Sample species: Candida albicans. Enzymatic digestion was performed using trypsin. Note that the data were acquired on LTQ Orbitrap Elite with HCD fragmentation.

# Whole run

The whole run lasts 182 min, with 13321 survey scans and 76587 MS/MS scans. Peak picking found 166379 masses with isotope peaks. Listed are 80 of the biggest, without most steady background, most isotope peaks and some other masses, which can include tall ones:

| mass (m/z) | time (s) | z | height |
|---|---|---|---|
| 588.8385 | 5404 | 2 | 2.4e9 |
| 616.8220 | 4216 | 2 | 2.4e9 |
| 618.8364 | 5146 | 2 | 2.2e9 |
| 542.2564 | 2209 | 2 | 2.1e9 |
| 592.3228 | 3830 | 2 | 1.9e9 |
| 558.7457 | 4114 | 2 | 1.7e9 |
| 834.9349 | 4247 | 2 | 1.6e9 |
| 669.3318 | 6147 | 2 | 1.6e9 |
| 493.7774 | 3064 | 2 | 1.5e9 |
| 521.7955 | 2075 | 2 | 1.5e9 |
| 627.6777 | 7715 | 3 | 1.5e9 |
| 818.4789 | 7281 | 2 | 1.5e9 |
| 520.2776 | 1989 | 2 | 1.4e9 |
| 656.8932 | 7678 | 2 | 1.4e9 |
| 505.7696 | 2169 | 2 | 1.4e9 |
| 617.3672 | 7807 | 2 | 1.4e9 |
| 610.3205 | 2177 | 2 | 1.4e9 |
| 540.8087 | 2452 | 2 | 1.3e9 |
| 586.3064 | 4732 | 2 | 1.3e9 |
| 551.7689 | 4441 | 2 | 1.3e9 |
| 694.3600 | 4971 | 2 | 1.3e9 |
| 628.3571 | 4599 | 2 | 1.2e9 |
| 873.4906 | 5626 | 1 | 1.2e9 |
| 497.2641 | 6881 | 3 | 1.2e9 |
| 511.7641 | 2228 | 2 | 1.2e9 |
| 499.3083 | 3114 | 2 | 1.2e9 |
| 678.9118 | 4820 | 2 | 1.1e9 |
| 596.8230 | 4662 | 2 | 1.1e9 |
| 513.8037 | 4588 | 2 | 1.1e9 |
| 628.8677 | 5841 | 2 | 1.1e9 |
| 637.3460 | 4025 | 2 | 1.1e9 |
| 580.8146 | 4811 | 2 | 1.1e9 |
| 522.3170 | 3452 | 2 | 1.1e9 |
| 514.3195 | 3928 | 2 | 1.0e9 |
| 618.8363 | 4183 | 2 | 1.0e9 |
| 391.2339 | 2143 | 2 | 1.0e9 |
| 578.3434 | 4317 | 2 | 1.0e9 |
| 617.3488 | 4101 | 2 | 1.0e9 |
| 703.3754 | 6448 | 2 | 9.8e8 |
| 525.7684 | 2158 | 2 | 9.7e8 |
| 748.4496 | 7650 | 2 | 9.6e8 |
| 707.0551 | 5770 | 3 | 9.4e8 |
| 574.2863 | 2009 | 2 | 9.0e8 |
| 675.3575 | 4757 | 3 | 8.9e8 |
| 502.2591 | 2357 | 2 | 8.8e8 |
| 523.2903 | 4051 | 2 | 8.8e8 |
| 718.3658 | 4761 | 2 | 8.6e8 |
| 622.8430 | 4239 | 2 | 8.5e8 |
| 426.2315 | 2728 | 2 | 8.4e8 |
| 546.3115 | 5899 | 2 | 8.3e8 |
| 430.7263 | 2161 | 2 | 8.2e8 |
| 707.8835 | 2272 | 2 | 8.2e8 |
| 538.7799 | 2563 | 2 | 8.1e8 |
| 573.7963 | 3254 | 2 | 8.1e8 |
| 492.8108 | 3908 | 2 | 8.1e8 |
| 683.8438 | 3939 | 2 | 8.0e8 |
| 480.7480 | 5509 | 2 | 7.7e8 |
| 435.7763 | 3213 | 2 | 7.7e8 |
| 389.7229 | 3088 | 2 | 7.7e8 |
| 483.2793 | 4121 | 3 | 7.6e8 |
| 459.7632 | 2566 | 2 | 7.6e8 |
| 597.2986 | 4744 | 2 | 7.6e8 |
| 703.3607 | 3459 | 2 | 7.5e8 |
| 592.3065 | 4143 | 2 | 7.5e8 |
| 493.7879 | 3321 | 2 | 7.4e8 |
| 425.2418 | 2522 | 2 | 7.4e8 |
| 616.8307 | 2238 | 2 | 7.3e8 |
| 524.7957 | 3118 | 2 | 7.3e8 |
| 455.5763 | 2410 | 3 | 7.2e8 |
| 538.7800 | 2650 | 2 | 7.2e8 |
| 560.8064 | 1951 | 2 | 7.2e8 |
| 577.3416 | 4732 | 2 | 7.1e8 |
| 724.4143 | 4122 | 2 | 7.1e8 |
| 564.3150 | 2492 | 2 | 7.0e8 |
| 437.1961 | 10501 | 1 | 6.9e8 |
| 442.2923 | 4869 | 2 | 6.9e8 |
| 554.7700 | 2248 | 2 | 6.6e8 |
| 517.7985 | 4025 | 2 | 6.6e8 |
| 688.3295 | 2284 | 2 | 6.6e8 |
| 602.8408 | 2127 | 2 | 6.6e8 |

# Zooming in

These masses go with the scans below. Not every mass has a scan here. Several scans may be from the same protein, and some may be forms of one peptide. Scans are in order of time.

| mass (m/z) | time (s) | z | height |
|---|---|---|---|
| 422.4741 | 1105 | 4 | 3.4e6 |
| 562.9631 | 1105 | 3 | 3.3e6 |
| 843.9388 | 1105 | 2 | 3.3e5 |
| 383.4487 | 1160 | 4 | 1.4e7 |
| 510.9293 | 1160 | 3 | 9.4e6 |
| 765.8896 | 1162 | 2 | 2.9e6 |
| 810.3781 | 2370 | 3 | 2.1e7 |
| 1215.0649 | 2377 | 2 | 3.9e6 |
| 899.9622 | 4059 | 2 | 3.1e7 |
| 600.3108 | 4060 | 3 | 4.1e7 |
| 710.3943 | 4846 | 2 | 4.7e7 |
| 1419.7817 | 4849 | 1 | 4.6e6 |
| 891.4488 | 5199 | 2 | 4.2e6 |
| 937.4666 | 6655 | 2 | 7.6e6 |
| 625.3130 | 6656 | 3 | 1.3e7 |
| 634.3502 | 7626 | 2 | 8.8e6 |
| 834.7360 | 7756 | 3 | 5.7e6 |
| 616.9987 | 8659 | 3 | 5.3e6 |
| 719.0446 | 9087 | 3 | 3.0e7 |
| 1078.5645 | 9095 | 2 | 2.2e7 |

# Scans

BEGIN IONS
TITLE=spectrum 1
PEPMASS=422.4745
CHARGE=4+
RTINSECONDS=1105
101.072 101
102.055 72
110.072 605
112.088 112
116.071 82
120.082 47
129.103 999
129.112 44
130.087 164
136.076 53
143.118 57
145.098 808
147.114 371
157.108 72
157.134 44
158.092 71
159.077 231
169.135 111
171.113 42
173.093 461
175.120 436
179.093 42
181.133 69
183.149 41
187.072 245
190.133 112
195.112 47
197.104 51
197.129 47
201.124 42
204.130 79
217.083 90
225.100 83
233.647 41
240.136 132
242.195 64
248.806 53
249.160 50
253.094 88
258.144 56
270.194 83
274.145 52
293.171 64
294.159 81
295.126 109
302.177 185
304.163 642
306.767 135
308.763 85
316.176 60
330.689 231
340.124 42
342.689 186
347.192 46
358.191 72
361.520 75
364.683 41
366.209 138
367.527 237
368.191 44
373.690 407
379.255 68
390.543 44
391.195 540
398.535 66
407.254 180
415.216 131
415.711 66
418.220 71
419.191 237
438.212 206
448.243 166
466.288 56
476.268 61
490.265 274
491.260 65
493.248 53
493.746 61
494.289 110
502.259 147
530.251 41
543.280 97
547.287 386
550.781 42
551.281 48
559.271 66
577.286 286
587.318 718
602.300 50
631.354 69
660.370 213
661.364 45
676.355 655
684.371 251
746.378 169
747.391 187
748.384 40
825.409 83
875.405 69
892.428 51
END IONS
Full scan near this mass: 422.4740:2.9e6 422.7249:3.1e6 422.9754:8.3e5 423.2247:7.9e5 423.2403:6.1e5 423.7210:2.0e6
What each peak is:
175.120,y1 +R
304.163,y2 +E
391.195,y3 +S
490.265,y4 +V
587.318,y5 +P
684.371,y6 +P
342.689,y6++
398.535,y10+++
270.194,b2 +RL
407.254,b3 +H
204.130,b3++
494.289,b4 +S
316.176,b5++ +H
746.378,b6 +D
373.690,b6++
438.212,b7++ +E
502.259,b8++ +K
550.781,b9++ +P
367.527,b9+++
157.108,y1-H2O
158.092,y1-NH3
364.683,b6-H2O++
493.746,b8-NH3++
129.112,a1
379.255,a3
466.288,a4
418.220,prec-NH3++++
102.055,imm(E)
110.072,imm(H)
112.088,imm(R-NH3)
551.281,b9++ isotope
Rank 1: RLHSHDEKPPVSER
Conf.: firm, 99%
From: Dolichyl-phosphate-mannose--protein mannosyltransferase 1 (PMT1, O74189)

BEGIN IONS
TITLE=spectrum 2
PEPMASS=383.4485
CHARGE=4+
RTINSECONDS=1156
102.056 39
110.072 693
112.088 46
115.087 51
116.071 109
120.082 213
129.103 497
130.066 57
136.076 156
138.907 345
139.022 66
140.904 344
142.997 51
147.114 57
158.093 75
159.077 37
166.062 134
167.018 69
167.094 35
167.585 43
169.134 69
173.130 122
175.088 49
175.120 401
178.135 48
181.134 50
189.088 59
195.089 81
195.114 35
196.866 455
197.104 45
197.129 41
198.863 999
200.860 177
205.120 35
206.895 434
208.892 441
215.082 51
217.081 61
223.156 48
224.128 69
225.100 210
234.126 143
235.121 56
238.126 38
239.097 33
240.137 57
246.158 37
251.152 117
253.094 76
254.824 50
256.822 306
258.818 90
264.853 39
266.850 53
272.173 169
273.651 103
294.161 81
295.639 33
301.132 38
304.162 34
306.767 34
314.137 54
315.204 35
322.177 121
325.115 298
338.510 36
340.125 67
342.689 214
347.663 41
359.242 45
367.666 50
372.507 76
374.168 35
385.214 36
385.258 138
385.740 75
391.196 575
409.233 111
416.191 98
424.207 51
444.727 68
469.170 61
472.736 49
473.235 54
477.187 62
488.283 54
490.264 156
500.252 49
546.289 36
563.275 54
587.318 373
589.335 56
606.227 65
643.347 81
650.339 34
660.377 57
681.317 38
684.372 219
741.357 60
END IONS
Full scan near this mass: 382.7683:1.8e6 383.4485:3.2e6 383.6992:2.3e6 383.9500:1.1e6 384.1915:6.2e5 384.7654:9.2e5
Against scan 1, this peptide measures about 156.10 Da lighter. Shared peaks include that scan's y1, y2, y3, y4, y5, y6 and y6++. Moved by the same mass, divided by the ion's charge: that scan's b3 to 251.152 (b2 here), b5++ to 238.126 (b4++ here), b6++ to 295.639 (b5++ here), b8++ to 424.207 (b7++ here), b9++ to 472.736 (b8++ here).
What each peak is:
175.120,y1 +R
304.162,y2 +E
391.196,y3 +S
490.264,y4 +V
587.318,y5 +P
294.161,y5++
684.372,y6 +P
342.689,y6++
473.235,y12+++
251.152,b2 +LH
238.126,b4++ +SH
295.639,b5++ +D
424.207,b7++ +EK
472.736,b8++ +P
158.093,y1-NH3
374.168,y3-NH3
223.156,a2
340.125,int. SHD
469.170,int. SHDE
477.187,int. HSHD
102.056,imm(E)
110.072,imm(H)
112.088,imm(R-NH3)
Rank 1: LHSHDEKPPVSER
Conf.: firm, 99%
From: Dolichyl-phosphate-mannose--protein mannosyltransferase 1 (PMT1, O74189)

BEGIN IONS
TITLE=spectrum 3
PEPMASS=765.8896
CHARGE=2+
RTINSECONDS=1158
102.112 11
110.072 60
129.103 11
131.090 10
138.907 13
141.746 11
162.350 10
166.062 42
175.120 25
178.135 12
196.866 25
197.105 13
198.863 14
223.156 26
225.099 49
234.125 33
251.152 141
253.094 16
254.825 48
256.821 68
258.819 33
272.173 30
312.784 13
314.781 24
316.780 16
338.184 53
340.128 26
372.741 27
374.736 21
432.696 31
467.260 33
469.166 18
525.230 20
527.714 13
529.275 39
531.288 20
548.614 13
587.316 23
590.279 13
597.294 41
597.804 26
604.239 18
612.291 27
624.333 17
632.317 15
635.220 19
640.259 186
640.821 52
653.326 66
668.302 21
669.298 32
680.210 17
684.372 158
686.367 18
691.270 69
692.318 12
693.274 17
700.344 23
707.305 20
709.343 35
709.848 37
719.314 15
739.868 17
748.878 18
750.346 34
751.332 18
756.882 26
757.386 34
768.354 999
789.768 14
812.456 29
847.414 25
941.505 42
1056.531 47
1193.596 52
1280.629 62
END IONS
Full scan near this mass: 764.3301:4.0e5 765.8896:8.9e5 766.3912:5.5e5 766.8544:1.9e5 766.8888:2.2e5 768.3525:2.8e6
Same neutral mass as scan 2, in a different charge state and at about the same time. Shared peaks include that scan's b2, y1, y5 and y6.
What each peak is:
175.120,y1 +R
587.316,y5
684.372,y6 +P
812.456,y7 +K
941.505,y8 +E
1056.531,y9 +D
1193.596,y10 +H
597.294,y10++
1280.629,y11 +S
640.821,y11++
709.343,y12++ +H
251.152,b2 +LH
338.184,b3 +S
590.279,b5 +HD
719.314,b6 +E
847.414,b7 +K
700.344,y12-H2O++
223.156,a2
756.882,prec-H2O++
757.386,prec-NH3++
340.128,int. SHD
110.072,imm(H)
709.848,y12++ isotope
Rank 1: LHSHDEKPPVSER
Conf.: firm, 99%
From: Dolichyl-phosphate-mannose--protein mannosyltransferase 1 (PMT1, O74189)

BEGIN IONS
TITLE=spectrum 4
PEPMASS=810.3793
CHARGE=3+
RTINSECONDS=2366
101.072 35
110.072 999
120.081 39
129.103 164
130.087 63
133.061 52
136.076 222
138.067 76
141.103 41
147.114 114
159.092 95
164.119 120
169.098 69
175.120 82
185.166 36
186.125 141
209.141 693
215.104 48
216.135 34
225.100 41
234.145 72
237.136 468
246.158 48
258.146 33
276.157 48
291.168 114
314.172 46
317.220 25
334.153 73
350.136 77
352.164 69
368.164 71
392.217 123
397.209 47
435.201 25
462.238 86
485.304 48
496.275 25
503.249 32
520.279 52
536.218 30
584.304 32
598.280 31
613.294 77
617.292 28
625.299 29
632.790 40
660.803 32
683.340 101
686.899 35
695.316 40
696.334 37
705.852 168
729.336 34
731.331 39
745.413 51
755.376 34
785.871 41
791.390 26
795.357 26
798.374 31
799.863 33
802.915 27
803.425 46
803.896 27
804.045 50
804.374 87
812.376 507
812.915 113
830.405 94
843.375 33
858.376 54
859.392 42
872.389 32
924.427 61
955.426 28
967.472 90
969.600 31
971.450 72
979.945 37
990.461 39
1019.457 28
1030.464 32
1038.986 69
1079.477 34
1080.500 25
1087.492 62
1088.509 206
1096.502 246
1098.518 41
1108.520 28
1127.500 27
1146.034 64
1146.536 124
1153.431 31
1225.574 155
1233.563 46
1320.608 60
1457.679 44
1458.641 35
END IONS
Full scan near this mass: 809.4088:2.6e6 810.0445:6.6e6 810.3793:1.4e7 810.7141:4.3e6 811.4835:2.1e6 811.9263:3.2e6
What each peak is:
147.114,y1 +K
234.145,y2 +S
291.168,y3 +G
392.217,y4 +T
520.279,y5 +Q
683.340,y6 +Y
830.405,y7 +F
967.472,y8 +H
1096.502,y9 +E
1233.563,y10 +H
617.292,y10++
1320.608,y11 +S
660.803,y11++
1457.679,y12 +H
729.336,y12++
785.871,y13++ +L
924.427,y16++ +GGY
1038.986,y18++ +TQ
1146.034,y20++ +VD
237.136,b2 +HV
352.164,b3 +D
695.316,b7
858.376,b8 +Y
971.450,b9 +L
1108.520,b10 +H
598.280,b11++ +S
731.331,b13++ +HE
799.863,b14++ +H
129.103,y1-H2O
130.087,y1-NH3
216.135,y2-H2O
503.249,y5-NH3
1079.477,y9-NH3
979.945,y17-NH3++
1030.464,y18-NH3++
1087.492,y19-H2O++
334.153,b3-H2O
435.201,b4-H2O
209.141,a2
804.045,prec-H2O+++
804.374,prec-NH3+++
215.104,int. VD
225.100,int. HS
101.072,imm(Q)
110.072,imm(H)
120.081,imm(F)
136.076,imm(Y)
1146.536,y20++ isotope
Rank 1: HVDTQGGYLHSHEHFYQTGSK via the M+1 peak
Conf.: firm, 99%
From: Dolichyl-phosphate-mannose--protein mannosyltransferase 1 (PMT1, O74189)

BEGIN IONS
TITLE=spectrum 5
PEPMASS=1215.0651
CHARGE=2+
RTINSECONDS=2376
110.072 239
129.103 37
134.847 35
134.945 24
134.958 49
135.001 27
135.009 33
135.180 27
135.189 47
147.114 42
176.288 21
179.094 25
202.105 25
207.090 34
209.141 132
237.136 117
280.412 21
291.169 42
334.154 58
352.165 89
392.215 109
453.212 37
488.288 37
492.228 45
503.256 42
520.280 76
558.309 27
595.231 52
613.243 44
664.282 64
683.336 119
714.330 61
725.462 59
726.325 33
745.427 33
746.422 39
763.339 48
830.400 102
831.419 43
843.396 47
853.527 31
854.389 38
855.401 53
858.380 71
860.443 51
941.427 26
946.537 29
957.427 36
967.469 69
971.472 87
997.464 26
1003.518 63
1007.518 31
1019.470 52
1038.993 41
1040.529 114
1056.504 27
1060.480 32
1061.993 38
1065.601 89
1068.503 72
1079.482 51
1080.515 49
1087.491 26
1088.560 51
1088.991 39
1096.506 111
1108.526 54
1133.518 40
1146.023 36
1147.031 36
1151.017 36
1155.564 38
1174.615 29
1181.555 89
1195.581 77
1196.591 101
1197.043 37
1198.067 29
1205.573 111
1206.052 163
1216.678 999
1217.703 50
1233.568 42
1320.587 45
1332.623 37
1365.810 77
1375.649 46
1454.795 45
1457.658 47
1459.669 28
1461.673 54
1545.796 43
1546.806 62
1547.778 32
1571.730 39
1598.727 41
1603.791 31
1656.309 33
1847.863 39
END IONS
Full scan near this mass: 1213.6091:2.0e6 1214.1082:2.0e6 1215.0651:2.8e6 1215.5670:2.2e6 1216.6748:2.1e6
What each peak is:
147.114,y1 +K
291.169,y3 +GS
392.215,y4 +T
520.280,y5 +Q
683.336,y6 +Y
830.400,y7 +F
967.469,y8 +H
1096.506,y9 +E
1233.568,y10 +H
1320.587,y11 +S
1457.658,y12 +H
1847.863,y16
1038.993,y18++ +TQ
1146.023,y20++ +VD
237.136,b2 +HV
352.165,b3 +D
453.212,b4 +T
858.380,b8
971.472,b9 +L
1108.526,b10 +H
1332.623,b12 +SH
1461.673,b13 +E
1598.727,b14 +H
129.103,y1-H2O
503.256,y5-NH3
1079.482,y9-NH3
1087.491,y19-H2O++
334.154,b3-H2O
1060.480,b18-H2O++
1088.991,b19-H2O++
209.141,a2
1205.573,prec-H2O++
1206.052,prec-NH3++
110.072,imm(H)
Rank 1: HVDTQGGYLHSHEHFYQTGSK via the M+1 peak
Conf.: firm, 99%
From: Dolichyl-phosphate-mannose--protein mannosyltransferase 1 (PMT1, O74189)

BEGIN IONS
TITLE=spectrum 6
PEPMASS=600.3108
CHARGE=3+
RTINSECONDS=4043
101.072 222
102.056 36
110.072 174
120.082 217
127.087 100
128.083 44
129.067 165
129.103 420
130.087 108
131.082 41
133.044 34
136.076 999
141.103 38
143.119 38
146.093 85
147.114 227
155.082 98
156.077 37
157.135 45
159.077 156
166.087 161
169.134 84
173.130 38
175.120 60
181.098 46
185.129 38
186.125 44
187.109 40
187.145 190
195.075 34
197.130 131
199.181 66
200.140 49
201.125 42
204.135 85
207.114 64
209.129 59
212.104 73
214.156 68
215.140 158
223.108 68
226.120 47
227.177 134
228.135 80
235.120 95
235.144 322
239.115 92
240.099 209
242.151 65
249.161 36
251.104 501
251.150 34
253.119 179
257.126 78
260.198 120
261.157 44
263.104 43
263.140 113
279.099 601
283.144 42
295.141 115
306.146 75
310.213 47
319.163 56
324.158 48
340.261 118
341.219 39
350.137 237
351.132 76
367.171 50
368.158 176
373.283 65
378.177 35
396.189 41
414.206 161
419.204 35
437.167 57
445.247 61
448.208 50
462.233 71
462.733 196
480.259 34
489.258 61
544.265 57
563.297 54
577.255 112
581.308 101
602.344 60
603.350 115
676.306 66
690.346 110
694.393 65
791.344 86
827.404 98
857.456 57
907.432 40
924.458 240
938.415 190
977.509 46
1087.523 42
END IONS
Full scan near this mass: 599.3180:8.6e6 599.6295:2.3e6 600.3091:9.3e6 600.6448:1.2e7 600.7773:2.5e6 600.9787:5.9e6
What each peak is:
147.114,y1 +K
261.157,y2 +N
131.082,y2++
462.233,y4 +SN
577.255,y5 +D
690.346,y6 +L
827.404,y7 +H
414.206,y7++
924.458,y8 +P
462.733,y8++
1087.523,y9 +Y
544.265,y9++
257.126,b2 +QQ
129.103,y1-H2O
130.087,y1-NH3
223.108,y4-NH3++
907.432,y8-NH3
239.115,b2-H2O
240.099,b2-NH3
367.171,b3-H2O
368.158,b3-NH3
480.259,b4-H2O
581.308,b5-H2O
694.393,b6-H2O
857.456,b7-H2O
101.072,a1
110.072,imm(H)
136.076,imm(Y)
Rank 1: QQQITLYPHLDSNNK
Conf.: firm, 99%
From: Dolichyl-phosphate-mannose--protein mannosyltransferase 1 (PMT1, O74189)
Probable second peptide in the scan: VYFDVEEDGK (2+), giving y2 204.135, b2 263.140, y3 319.163, y4 448.208, y7 791.344, y8 938.415

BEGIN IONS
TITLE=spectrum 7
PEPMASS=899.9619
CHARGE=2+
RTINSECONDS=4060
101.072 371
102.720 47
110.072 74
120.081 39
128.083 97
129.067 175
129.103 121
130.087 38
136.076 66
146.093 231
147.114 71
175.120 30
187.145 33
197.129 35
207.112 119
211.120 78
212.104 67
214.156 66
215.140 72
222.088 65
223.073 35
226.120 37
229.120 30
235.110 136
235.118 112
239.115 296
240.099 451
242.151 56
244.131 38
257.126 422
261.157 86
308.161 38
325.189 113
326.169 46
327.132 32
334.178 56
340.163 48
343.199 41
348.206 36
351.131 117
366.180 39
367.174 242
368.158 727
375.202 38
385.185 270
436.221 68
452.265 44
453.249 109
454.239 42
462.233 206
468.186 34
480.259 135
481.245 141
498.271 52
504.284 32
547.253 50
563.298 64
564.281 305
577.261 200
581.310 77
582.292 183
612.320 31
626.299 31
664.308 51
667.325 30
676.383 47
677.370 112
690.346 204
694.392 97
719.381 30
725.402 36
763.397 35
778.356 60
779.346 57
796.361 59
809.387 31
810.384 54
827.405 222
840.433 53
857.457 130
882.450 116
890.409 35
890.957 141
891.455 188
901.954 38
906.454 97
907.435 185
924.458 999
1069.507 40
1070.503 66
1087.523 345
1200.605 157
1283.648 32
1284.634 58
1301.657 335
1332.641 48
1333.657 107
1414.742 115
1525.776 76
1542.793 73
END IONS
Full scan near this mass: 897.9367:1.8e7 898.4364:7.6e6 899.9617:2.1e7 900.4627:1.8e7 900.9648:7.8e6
The same neutral mass as scan 6, in a different charge state and at about the same time. Recurring here: that scan's y1, y2, y4, y5, y6, y7, y8 and y9.
What each peak is:
147.114,y1 +K
261.157,y2 +N
375.202,y3 +N
462.233,y4 +S
577.261,y5 +D
690.346,y6 +L
827.405,y7 +H
924.458,y8 +P
1087.523,y9 +Y
1200.605,y10 +L
1301.657,y11 +T
1414.742,y12 +I
1542.793,y13 +Q
257.126,b2 +QQ
385.185,b3 +Q
498.271,b4 +I
129.103,y1-H2O
130.087,y1-NH3
244.131,y2-NH3
809.387,y7-H2O
810.384,y7-NH3
906.454,y8-H2O
907.435,y8-NH3
1069.507,y9-H2O
1070.503,y9-NH3
1283.648,y11-H2O
1284.634,y11-NH3
1525.776,y13-NH3
763.397,y13-NH3++
239.115,b2-H2O
240.099,b2-NH3
367.174,b3-H2O
368.158,b3-NH3
480.259,b4-H2O
481.245,b4-NH3
581.310,b5-H2O
582.292,b5-NH3
694.392,b6-H2O
857.457,b7-H2O
101.072,a1
890.957,prec-H2O++
891.455,prec-NH3++
187.145,int. IT-CO
197.129,int. IT-H2O
214.156,int. QI-CO
215.140,int. IT
229.120,int. LD
235.118,int. PH
242.151,int. QI
325.189,int. QIT-H2O
343.199,int. QIT
348.206,int. PHL
366.180,int. HLD
664.308,int. PHLDSN
110.072,imm(H)
136.076,imm(Y)
Rank 1: QQQITLYPHLDSNNK
Conf.: firm, 99%
From: Dolichyl-phosphate-mannose--protein mannosyltransferase 1 (PMT1, O74189)

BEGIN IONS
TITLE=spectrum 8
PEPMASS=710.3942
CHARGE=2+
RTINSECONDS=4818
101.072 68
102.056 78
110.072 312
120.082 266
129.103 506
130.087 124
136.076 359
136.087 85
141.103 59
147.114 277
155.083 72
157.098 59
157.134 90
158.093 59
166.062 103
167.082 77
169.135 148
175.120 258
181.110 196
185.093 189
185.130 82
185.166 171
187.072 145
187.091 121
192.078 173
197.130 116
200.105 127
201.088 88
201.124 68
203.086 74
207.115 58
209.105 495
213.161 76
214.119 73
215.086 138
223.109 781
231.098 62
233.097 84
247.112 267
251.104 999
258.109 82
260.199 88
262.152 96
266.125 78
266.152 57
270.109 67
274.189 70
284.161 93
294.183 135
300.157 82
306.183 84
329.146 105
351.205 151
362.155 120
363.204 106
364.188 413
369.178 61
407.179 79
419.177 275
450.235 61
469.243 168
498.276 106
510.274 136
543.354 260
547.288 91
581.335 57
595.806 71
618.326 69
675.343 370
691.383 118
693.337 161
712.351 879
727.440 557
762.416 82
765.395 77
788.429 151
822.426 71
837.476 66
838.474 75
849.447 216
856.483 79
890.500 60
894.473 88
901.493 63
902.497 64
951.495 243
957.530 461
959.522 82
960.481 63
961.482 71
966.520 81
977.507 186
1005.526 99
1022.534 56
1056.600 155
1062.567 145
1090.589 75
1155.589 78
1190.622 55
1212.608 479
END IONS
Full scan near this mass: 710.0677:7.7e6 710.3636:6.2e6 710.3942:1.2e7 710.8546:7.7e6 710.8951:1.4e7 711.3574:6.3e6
What each peak is:
147.114,y1 +K
260.199,y2 +L
543.354,y5 +PSV
727.440,y7 +PS
856.483,y8 +E
957.530,y9 +T
1056.600,y10 +V
251.104,b2 +SY
364.188,b3 +L
129.103,y1-H2O
130.087,y1-NH3
838.474,y8-H2O
233.097,b2-H2O
675.343,b6-H2O
223.109,a2
266.152,int. PSV-H2O
284.161,int. PSV
369.178,int. PSPS
581.335,int. PSPSVL
102.056,imm(E)
136.076,imm(Y)
Rank 1: SYLVTEPSPSVLK
Conf.: firm, 99%
From: Dolichyl-phosphate-mannose--protein mannosyltransferase 1 (PMT1, O74189)

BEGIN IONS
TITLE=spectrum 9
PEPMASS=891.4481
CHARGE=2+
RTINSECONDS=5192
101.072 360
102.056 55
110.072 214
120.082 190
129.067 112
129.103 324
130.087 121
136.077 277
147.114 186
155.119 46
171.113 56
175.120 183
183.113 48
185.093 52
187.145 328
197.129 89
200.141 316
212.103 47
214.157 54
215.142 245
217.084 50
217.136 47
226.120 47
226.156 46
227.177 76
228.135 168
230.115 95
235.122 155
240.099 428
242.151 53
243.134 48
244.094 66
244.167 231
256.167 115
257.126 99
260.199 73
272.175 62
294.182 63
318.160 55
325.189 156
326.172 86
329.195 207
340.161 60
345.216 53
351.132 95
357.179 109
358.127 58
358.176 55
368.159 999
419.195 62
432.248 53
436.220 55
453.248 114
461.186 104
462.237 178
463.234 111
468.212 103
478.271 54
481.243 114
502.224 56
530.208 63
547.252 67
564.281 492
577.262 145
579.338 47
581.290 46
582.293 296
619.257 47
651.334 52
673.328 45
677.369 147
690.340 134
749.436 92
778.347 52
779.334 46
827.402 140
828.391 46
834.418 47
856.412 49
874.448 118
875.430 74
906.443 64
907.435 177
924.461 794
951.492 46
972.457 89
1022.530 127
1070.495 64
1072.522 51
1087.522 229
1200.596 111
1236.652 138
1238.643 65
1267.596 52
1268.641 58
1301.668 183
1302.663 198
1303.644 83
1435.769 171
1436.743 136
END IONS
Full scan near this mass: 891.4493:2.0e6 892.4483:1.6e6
Against scan 7, this peptide measures about 17.03 Da lighter. Recurring here: scan 7's y4, y5, y6, y7, y8, y9, y10 and y11. Moved by the same mass: that scan's b2 to 240.099, b3 to 368.159, b4 to 481.243.
What each peak is:
147.114,y1 +K
462.237,y4 +SNN
577.262,y5 +D
690.340,y6 +L
827.402,y7 +H
924.461,y8 +P
1087.522,y9 +Y
1200.596,y10 +L
1301.668,y11 +T
651.334,y11++
240.099,b2 +(-17.03)-QQ
368.159,b3 +Q
481.243,b4 +I
582.293,b5 +T
129.103,y1-H2O
130.087,y1-NH3
358.176,y3-NH3
673.328,y6-NH3
906.443,y8-H2O
907.435,y8-NH3
1070.495,y9-NH3
351.132,b3-NH3
463.234,b4-H2O
564.281,b5-H2O
677.369,b6-H2O
1302.663,b11-H2O
1303.644,b11-NH3
212.103,a2
340.161,a3
453.248,a4
187.145,int. IT-CO
197.129,int. IT-H2O
214.157,int. QI-CO
215.142,int. IT
235.122,int. PH
242.151,int. QI
257.126,int. QQ
101.072,imm(Q)
110.072,imm(H)
136.077,imm(Y)
Rank 1: (-17.03)-QQQITLYPHLDSNNK
Conf.: firm, 99%
From: Dolichyl-phosphate-mannose--protein mannosyltransferase 1 (PMT1, O74189)

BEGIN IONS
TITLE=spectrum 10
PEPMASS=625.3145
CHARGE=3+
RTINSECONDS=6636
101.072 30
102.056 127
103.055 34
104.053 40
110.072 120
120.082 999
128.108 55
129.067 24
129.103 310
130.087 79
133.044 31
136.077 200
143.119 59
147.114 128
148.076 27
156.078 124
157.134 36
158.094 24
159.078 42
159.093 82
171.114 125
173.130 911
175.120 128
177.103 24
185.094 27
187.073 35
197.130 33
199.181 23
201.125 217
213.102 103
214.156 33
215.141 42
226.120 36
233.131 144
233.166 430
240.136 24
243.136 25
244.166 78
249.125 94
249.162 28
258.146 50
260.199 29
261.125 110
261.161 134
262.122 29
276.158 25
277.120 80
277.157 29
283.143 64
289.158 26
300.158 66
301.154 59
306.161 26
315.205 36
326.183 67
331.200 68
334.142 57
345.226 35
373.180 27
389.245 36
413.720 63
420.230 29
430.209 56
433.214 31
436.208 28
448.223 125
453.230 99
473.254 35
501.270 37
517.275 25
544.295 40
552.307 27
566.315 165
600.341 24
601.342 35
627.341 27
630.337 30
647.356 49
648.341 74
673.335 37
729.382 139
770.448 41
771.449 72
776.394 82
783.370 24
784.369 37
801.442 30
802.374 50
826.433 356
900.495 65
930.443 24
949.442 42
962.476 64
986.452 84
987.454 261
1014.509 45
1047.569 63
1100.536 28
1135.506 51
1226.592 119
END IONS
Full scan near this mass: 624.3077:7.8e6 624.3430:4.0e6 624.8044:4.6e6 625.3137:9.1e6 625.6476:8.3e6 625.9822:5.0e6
What each peak is:
175.120,y1 +R
306.161,y2 +M
453.230,y3 +F
566.315,y4 +I
729.382,y5 +Y
826.433,y6 +P
413.720,y6++
1014.509,y8 +ST
1226.592,y10 +PD
201.125,b2 +SI
258.146,b3 +G
501.270,b5 +DK
648.341,b6 +F
158.094,y1-NH3
436.208,y3-NH3
240.136,b3-H2O
173.130,a2
143.119,int. IG-CO
171.114,int. IG
233.131,int. PY-CO
233.166,int. IF-CO
249.162,int. YI-CO
261.125,int. PY
261.161,int. IF
277.157,int. YI
301.154,int. GDK
448.223,int. GDKF
104.053,imm(M)
120.082,imm(F)
136.077,imm(Y)
Rank 1: SIGDKFPDSTPYIFMR
Conf.: firm, 99%
From: Dolichyl-phosphate-mannose--protein mannosyltransferase 1 (PMT1, O74189)

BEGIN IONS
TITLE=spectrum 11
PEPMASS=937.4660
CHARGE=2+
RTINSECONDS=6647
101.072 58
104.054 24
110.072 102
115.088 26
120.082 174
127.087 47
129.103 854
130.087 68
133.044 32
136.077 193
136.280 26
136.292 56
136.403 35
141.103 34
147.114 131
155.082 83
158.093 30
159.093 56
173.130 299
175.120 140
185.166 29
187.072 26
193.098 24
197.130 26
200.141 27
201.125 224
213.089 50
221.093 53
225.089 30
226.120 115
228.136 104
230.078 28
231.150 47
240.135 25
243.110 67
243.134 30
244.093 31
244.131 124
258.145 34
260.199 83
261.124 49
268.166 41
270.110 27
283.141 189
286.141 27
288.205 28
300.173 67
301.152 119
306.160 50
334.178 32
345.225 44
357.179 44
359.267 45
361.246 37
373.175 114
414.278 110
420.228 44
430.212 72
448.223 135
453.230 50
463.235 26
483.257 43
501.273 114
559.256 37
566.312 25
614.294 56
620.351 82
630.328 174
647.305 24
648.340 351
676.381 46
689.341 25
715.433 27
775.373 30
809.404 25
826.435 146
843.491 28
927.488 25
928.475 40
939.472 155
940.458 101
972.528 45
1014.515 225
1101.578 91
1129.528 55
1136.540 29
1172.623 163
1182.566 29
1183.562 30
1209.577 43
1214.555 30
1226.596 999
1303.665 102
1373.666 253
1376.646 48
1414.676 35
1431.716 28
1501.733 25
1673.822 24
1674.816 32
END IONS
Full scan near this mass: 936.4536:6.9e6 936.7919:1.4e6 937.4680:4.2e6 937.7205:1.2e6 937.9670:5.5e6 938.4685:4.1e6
Same neutral mass as scan 10, at another charge and at about the same time. Recurring here: scan 10's b6, y1, y2, y3, y4, y6, y8 and y10.
What each peak is:
175.120,y1 +R
306.160,y2 +M
453.230,y3 +F
566.312,y4 +I
826.435,y6 +PY
927.488,y7 +T
1014.515,y8 +S
1226.596,y10 +PD
1373.666,y11 +F
1673.822,y14 +GDK
201.125,b2 +SI
258.145,b3 +G
373.175,b4 +D
501.273,b5 +K
648.340,b6 +F
158.093,y1-NH3
809.404,y6-NH3
1209.577,y10-NH3
240.135,b3-H2O
483.257,b5-H2O
630.328,b6-H2O
173.130,a2
213.089,int. PD
244.131,int. DK
261.124,int. PY
286.141,int. IGD
301.152,int. GDK
448.223,int. GDKF
104.054,imm(M)
120.082,imm(F)
136.077,imm(Y)
1674.816,y14 isotope
Rank 1: SIGDKFPDSTPYIFMR
Conf.: firm, 99%
From: Dolichyl-phosphate-mannose--protein mannosyltransferase 1 (PMT1, O74189)

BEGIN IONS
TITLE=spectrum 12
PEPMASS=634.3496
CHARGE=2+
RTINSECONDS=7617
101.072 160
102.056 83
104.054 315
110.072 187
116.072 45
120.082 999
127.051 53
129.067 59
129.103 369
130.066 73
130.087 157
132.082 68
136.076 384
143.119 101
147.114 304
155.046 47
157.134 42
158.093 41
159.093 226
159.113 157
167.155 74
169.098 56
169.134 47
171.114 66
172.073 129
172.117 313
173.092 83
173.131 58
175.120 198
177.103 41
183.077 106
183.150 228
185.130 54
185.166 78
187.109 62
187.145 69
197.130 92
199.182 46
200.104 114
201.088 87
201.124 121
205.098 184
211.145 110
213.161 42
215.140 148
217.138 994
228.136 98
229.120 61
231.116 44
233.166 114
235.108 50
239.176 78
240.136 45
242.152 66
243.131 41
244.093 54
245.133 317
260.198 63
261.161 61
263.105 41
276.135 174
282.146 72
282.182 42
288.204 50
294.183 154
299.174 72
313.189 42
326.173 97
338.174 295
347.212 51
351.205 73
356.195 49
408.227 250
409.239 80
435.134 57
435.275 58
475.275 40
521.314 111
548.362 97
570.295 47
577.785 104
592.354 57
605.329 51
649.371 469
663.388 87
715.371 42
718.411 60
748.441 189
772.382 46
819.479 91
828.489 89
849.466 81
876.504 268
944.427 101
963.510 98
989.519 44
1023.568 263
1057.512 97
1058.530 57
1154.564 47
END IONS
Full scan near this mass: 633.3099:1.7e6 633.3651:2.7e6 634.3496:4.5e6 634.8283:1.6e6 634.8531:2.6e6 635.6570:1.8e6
What each peak is:
147.114,y1 +K
294.183,y2 +F
351.205,y3 +G
408.227,y4 +G
521.314,y5 +I
592.354,y6 +A
649.371,y7 +G
748.441,y8 +V
819.479,y9 +A
876.504,y10 +G
1023.568,y11 +F
245.133,b2 +ML
129.103,y1-H2O
130.087,y1-NH3
217.138,a2
228.136,int. GAV
242.152,int. GAI
276.135,int. FGA
299.174,int. AVGA
104.054,imm(M)
120.082,imm(F)
Rank 1: MLFGAVGAIGGFK
Conf.: firm, 99%
From: Dolichyl-phosphate-mannose--protein mannosyltransferase 1 (PMT1, O74189)

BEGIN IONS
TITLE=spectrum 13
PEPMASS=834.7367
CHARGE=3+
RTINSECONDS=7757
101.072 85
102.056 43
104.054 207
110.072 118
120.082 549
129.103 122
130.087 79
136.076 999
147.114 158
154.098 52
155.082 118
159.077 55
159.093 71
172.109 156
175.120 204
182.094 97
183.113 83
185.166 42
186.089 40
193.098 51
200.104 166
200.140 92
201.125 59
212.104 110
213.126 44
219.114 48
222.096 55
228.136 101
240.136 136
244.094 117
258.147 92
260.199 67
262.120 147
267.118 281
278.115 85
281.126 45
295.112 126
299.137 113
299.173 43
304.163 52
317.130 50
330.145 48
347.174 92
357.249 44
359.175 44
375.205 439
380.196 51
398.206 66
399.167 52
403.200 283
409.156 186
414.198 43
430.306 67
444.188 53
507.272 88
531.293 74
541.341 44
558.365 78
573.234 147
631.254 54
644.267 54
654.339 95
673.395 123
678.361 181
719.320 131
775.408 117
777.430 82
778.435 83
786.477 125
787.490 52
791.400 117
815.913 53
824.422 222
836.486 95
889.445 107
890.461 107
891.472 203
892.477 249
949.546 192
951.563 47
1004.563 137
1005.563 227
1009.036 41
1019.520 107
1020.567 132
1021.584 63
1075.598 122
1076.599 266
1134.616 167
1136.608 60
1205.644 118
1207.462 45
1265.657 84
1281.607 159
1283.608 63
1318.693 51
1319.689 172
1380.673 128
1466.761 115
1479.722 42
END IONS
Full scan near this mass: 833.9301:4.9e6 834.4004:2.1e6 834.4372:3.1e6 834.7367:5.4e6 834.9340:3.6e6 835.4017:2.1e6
What each peak is:
175.120,y1 +R
507.272,y5
654.339,y6 +F
791.400,y7 +H
890.461,y8 +V
1019.520,y9 +E
1281.607,y11 +FD
1380.673,y12 +V
889.445,y16++
295.112,b2 +MY
409.156,b3 +N
267.118,a2
262.120,int. FGG
281.126,int. SNP-H2O
299.137,int. SNP
398.206,int. PNSV
102.056,imm(E)
104.054,imm(M)
110.072,imm(H)
120.082,imm(F)
136.076,imm(Y)
891.472,y8 isotope
892.477,y8 2nd isotope
Rank 1: MYNLSNPNSVVFDEVHFGGFAR via the M+2 peak
Conf.: firm, 98%
From: Dolichyl-phosphate-mannose--protein mannosyltransferase 1 (PMT1, O74189)

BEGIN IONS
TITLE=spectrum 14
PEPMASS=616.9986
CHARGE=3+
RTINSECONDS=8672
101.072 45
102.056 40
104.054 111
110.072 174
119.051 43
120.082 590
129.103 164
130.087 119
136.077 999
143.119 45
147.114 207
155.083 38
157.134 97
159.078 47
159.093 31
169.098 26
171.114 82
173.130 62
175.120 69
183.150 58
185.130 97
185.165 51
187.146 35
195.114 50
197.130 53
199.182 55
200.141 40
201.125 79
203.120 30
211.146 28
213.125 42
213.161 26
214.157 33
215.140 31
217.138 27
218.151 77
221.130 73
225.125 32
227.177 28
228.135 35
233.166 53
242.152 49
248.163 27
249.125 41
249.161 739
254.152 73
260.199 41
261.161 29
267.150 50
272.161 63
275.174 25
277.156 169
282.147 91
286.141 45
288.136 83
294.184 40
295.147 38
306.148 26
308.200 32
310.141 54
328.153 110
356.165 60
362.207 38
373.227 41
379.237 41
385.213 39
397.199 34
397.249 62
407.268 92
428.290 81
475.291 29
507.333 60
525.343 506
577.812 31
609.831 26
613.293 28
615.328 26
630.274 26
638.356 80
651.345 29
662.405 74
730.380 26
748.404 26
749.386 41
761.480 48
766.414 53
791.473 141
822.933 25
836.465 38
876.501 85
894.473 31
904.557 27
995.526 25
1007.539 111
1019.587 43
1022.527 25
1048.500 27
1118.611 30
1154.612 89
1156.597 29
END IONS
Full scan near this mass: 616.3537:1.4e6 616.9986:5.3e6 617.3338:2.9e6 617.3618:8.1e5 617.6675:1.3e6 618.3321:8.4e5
What each peak is:
147.114,y1 +K
218.151,y2 +A
428.290,y4 +PL
525.343,y5 +P
662.405,y6 +H
761.480,y7 +V
876.501,y8 +D
1007.539,y9 +M
1154.612,y10 +F
577.812,y10++
651.345,y11++ +F
730.380,y13++ +GT
277.156,b2 +YI
129.103,y1-H2O
130.087,y1-NH3
200.141,y2-H2O
201.125,y2-NH3
249.161,a2
143.119,int. LG-CO
157.134,int. LA-CO
159.078,int. GT
171.114,int. LG
183.150,int. PL-CO
185.130,int. LA
195.114,int. PP
199.182,int. IL-CO
211.146,int. PL
221.130,int. TF-CO
227.177,int. IL
249.125,int. TF
254.152,int. LGT-H2O
267.150,int. FF-CO
272.161,int. LGT
288.136,int. GTF-H2O
295.147,int. FF
306.148,int. GTF
308.200,int. PPL
379.237,int. PPLA
104.054,imm(M)
110.072,imm(H)
120.082,imm(F)
136.077,imm(Y)
Rank 1: YILGTFFMDVHPPLAK
Conf.: firm, 99%
From: Dolichyl-phosphate-mannose--protein mannosyltransferase 1 (PMT1, O74189)

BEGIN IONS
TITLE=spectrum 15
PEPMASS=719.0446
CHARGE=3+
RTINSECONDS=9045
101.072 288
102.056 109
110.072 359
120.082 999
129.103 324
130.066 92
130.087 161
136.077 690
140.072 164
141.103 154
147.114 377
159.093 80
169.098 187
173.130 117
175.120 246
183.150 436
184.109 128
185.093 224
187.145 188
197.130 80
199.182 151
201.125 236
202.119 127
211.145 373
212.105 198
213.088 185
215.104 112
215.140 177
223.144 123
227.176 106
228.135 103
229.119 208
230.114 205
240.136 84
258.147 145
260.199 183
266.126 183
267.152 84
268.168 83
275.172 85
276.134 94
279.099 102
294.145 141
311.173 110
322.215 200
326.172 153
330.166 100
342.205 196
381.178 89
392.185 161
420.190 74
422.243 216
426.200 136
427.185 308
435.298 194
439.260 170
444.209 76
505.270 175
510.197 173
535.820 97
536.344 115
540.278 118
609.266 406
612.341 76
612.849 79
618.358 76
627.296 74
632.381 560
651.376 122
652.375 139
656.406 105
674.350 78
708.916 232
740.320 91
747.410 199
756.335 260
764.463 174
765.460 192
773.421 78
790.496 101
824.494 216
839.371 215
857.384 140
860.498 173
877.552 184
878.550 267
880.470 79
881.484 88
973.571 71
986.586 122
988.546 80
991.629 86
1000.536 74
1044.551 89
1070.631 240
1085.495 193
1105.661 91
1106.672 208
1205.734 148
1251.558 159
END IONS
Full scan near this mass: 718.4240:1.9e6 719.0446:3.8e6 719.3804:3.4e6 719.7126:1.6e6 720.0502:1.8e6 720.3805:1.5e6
What each peak is:
147.114,y1 +K
275.172,y2 +Q
422.243,y3 +F
268.168,y4++ +I
632.381,y5 +P
747.410,y6 +D
860.498,y7 +I
973.571,y8 +L
1070.631,y9 +P
535.820,y9++
266.126,b2 +HQ
510.197,b4 +ED
609.266,b5 +V
756.335,b6 +F
857.384,b7 +T
1085.495,b9 +LD
129.103,y1-H2O
130.087,y1-NH3
258.147,y2-NH3
1000.536,y17-H2O++
839.371,b7-H2O
420.190,b7-H2O++
326.172,int. LDP
330.166,int. TLD
342.205,int. LID
439.260,int. LDPL
101.072,imm(Q)
102.056,imm(E)
110.072,imm(H)
120.082,imm(F)
Rank 1: HQEDVFTLDPLIDPIFQK
Conf.: firm, 99%
From: Dolichyl-phosphate-mannose--protein mannosyltransferase 1 (PMT1, O74189)

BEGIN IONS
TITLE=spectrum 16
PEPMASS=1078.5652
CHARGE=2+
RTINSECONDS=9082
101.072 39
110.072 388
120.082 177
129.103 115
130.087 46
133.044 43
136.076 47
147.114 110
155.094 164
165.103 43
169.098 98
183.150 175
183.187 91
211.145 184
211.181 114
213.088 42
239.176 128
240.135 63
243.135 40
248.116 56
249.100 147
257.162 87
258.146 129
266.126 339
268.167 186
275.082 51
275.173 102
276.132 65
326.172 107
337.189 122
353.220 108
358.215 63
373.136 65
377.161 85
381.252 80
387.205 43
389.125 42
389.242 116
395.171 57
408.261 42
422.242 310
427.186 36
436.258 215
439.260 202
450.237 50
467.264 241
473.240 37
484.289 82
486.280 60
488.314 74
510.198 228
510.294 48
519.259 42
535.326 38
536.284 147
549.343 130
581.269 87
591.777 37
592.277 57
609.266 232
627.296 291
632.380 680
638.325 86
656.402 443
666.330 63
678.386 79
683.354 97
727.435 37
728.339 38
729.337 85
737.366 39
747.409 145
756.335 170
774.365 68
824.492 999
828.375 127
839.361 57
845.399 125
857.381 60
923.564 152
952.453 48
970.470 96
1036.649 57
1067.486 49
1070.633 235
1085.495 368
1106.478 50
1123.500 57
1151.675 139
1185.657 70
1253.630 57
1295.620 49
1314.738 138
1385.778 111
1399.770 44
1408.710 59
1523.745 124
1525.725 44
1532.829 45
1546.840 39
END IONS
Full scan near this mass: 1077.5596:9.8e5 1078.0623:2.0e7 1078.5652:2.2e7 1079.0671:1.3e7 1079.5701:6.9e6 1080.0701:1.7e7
What each peak is:
147.114,y1 +K
275.173,y2 +Q
422.242,y3 +F
535.326,y4 +I
632.380,y5 +P
747.409,y6 +D
1070.633,y9 +PLI
1185.657,y10 +D
266.126,b2 +HQ
395.171,b3 +E
510.198,b4 +D
609.266,b5 +V
756.335,b6 +F
857.381,b7 +T
970.470,b8 +L
1085.495,b9 +D
591.777,b10++ +P
1408.710,b12 +LI
1523.745,b13 +D
129.103,y1-H2O
130.087,y1-NH3
257.162,y2-H2O
258.146,y2-NH3
248.116,b2-H2O
249.100,b2-NH3
377.161,b3-H2O
952.453,b8-H2O
1067.486,b9-H2O
581.269,a5
728.339,a6
326.172,int. LDP
358.215,int. PIF
373.136,int. QED
439.260,int. LDPL
473.240,int. DPIF
101.072,imm(Q)
110.072,imm(H)
120.082,imm(F)
592.277,b10++ isotope
729.337,a6 isotope
Rank 1: HQEDVFTLDPLIDPIFQK via the M+1 peak
Conf.: firm, 99%
From: Dolichyl-phosphate-mannose--protein mannosyltransferase 1 (PMT1, O74189)

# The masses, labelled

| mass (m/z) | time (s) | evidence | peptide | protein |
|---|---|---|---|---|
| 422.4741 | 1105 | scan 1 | RLHSHDEKPPVSER | PMT1 |
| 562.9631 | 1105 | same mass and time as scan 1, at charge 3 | RLHSHDEKPPVSER | PMT1 |
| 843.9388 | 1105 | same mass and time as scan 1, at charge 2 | RLHSHDEKPPVSER | PMT1 |
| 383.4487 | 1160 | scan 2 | LHSHDEKPPVSER | PMT1 |
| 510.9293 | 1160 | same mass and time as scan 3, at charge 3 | LHSHDEKPPVSER | PMT1 |
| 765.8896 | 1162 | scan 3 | LHSHDEKPPVSER | PMT1 |
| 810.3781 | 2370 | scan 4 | HVDTQGGYLHSHEHFYQTGSK via the M+1 peak | PMT1 |
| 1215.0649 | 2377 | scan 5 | HVDTQGGYLHSHEHFYQTGSK via the M+1 peak | PMT1 |
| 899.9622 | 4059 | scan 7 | QQQITLYPHLDSNNK | PMT1 |
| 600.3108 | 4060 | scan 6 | QQQITLYPHLDSNNK | PMT1 |
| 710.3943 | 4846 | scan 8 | SYLVTEPSPSVLK | PMT1 |
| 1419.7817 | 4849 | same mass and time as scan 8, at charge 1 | SYLVTEPSPSVLK | PMT1 |
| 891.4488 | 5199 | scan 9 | (-17.03)-QQQITLYPHLDSNNK | PMT1 |
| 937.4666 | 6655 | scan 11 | SIGDKFPDSTPYIFMR | PMT1 |
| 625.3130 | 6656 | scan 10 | SIGDKFPDSTPYIFMR | PMT1 |
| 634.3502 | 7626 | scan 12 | MLFGAVGAIGGFK | PMT1 |
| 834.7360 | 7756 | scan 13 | MYNLSNPNSVVFDEVHFGGFAR via the M+2 peak | PMT1 |
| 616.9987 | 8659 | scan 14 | YILGTFFMDVHPPLAK | PMT1 |
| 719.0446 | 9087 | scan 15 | HQEDVFTLDPLIDPIFQK | PMT1 |
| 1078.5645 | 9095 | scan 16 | HQEDVFTLDPLIDPIFQK via the M+1 peak | PMT1 |

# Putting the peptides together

- Scans 1, 2, 3, 4, 5, 6, 7, 8, 9, 10, 11, 12, 13, 14, 15 and 16: 10 peptides of Dolichyl-phosphate-mannose--protein mannosyltransferase 1 (PMT1, O74189). These scans cover residues 23-40, 45-57, 81-102, 104-132, 139-154, 353-388 and 422-435 of its 877 residues.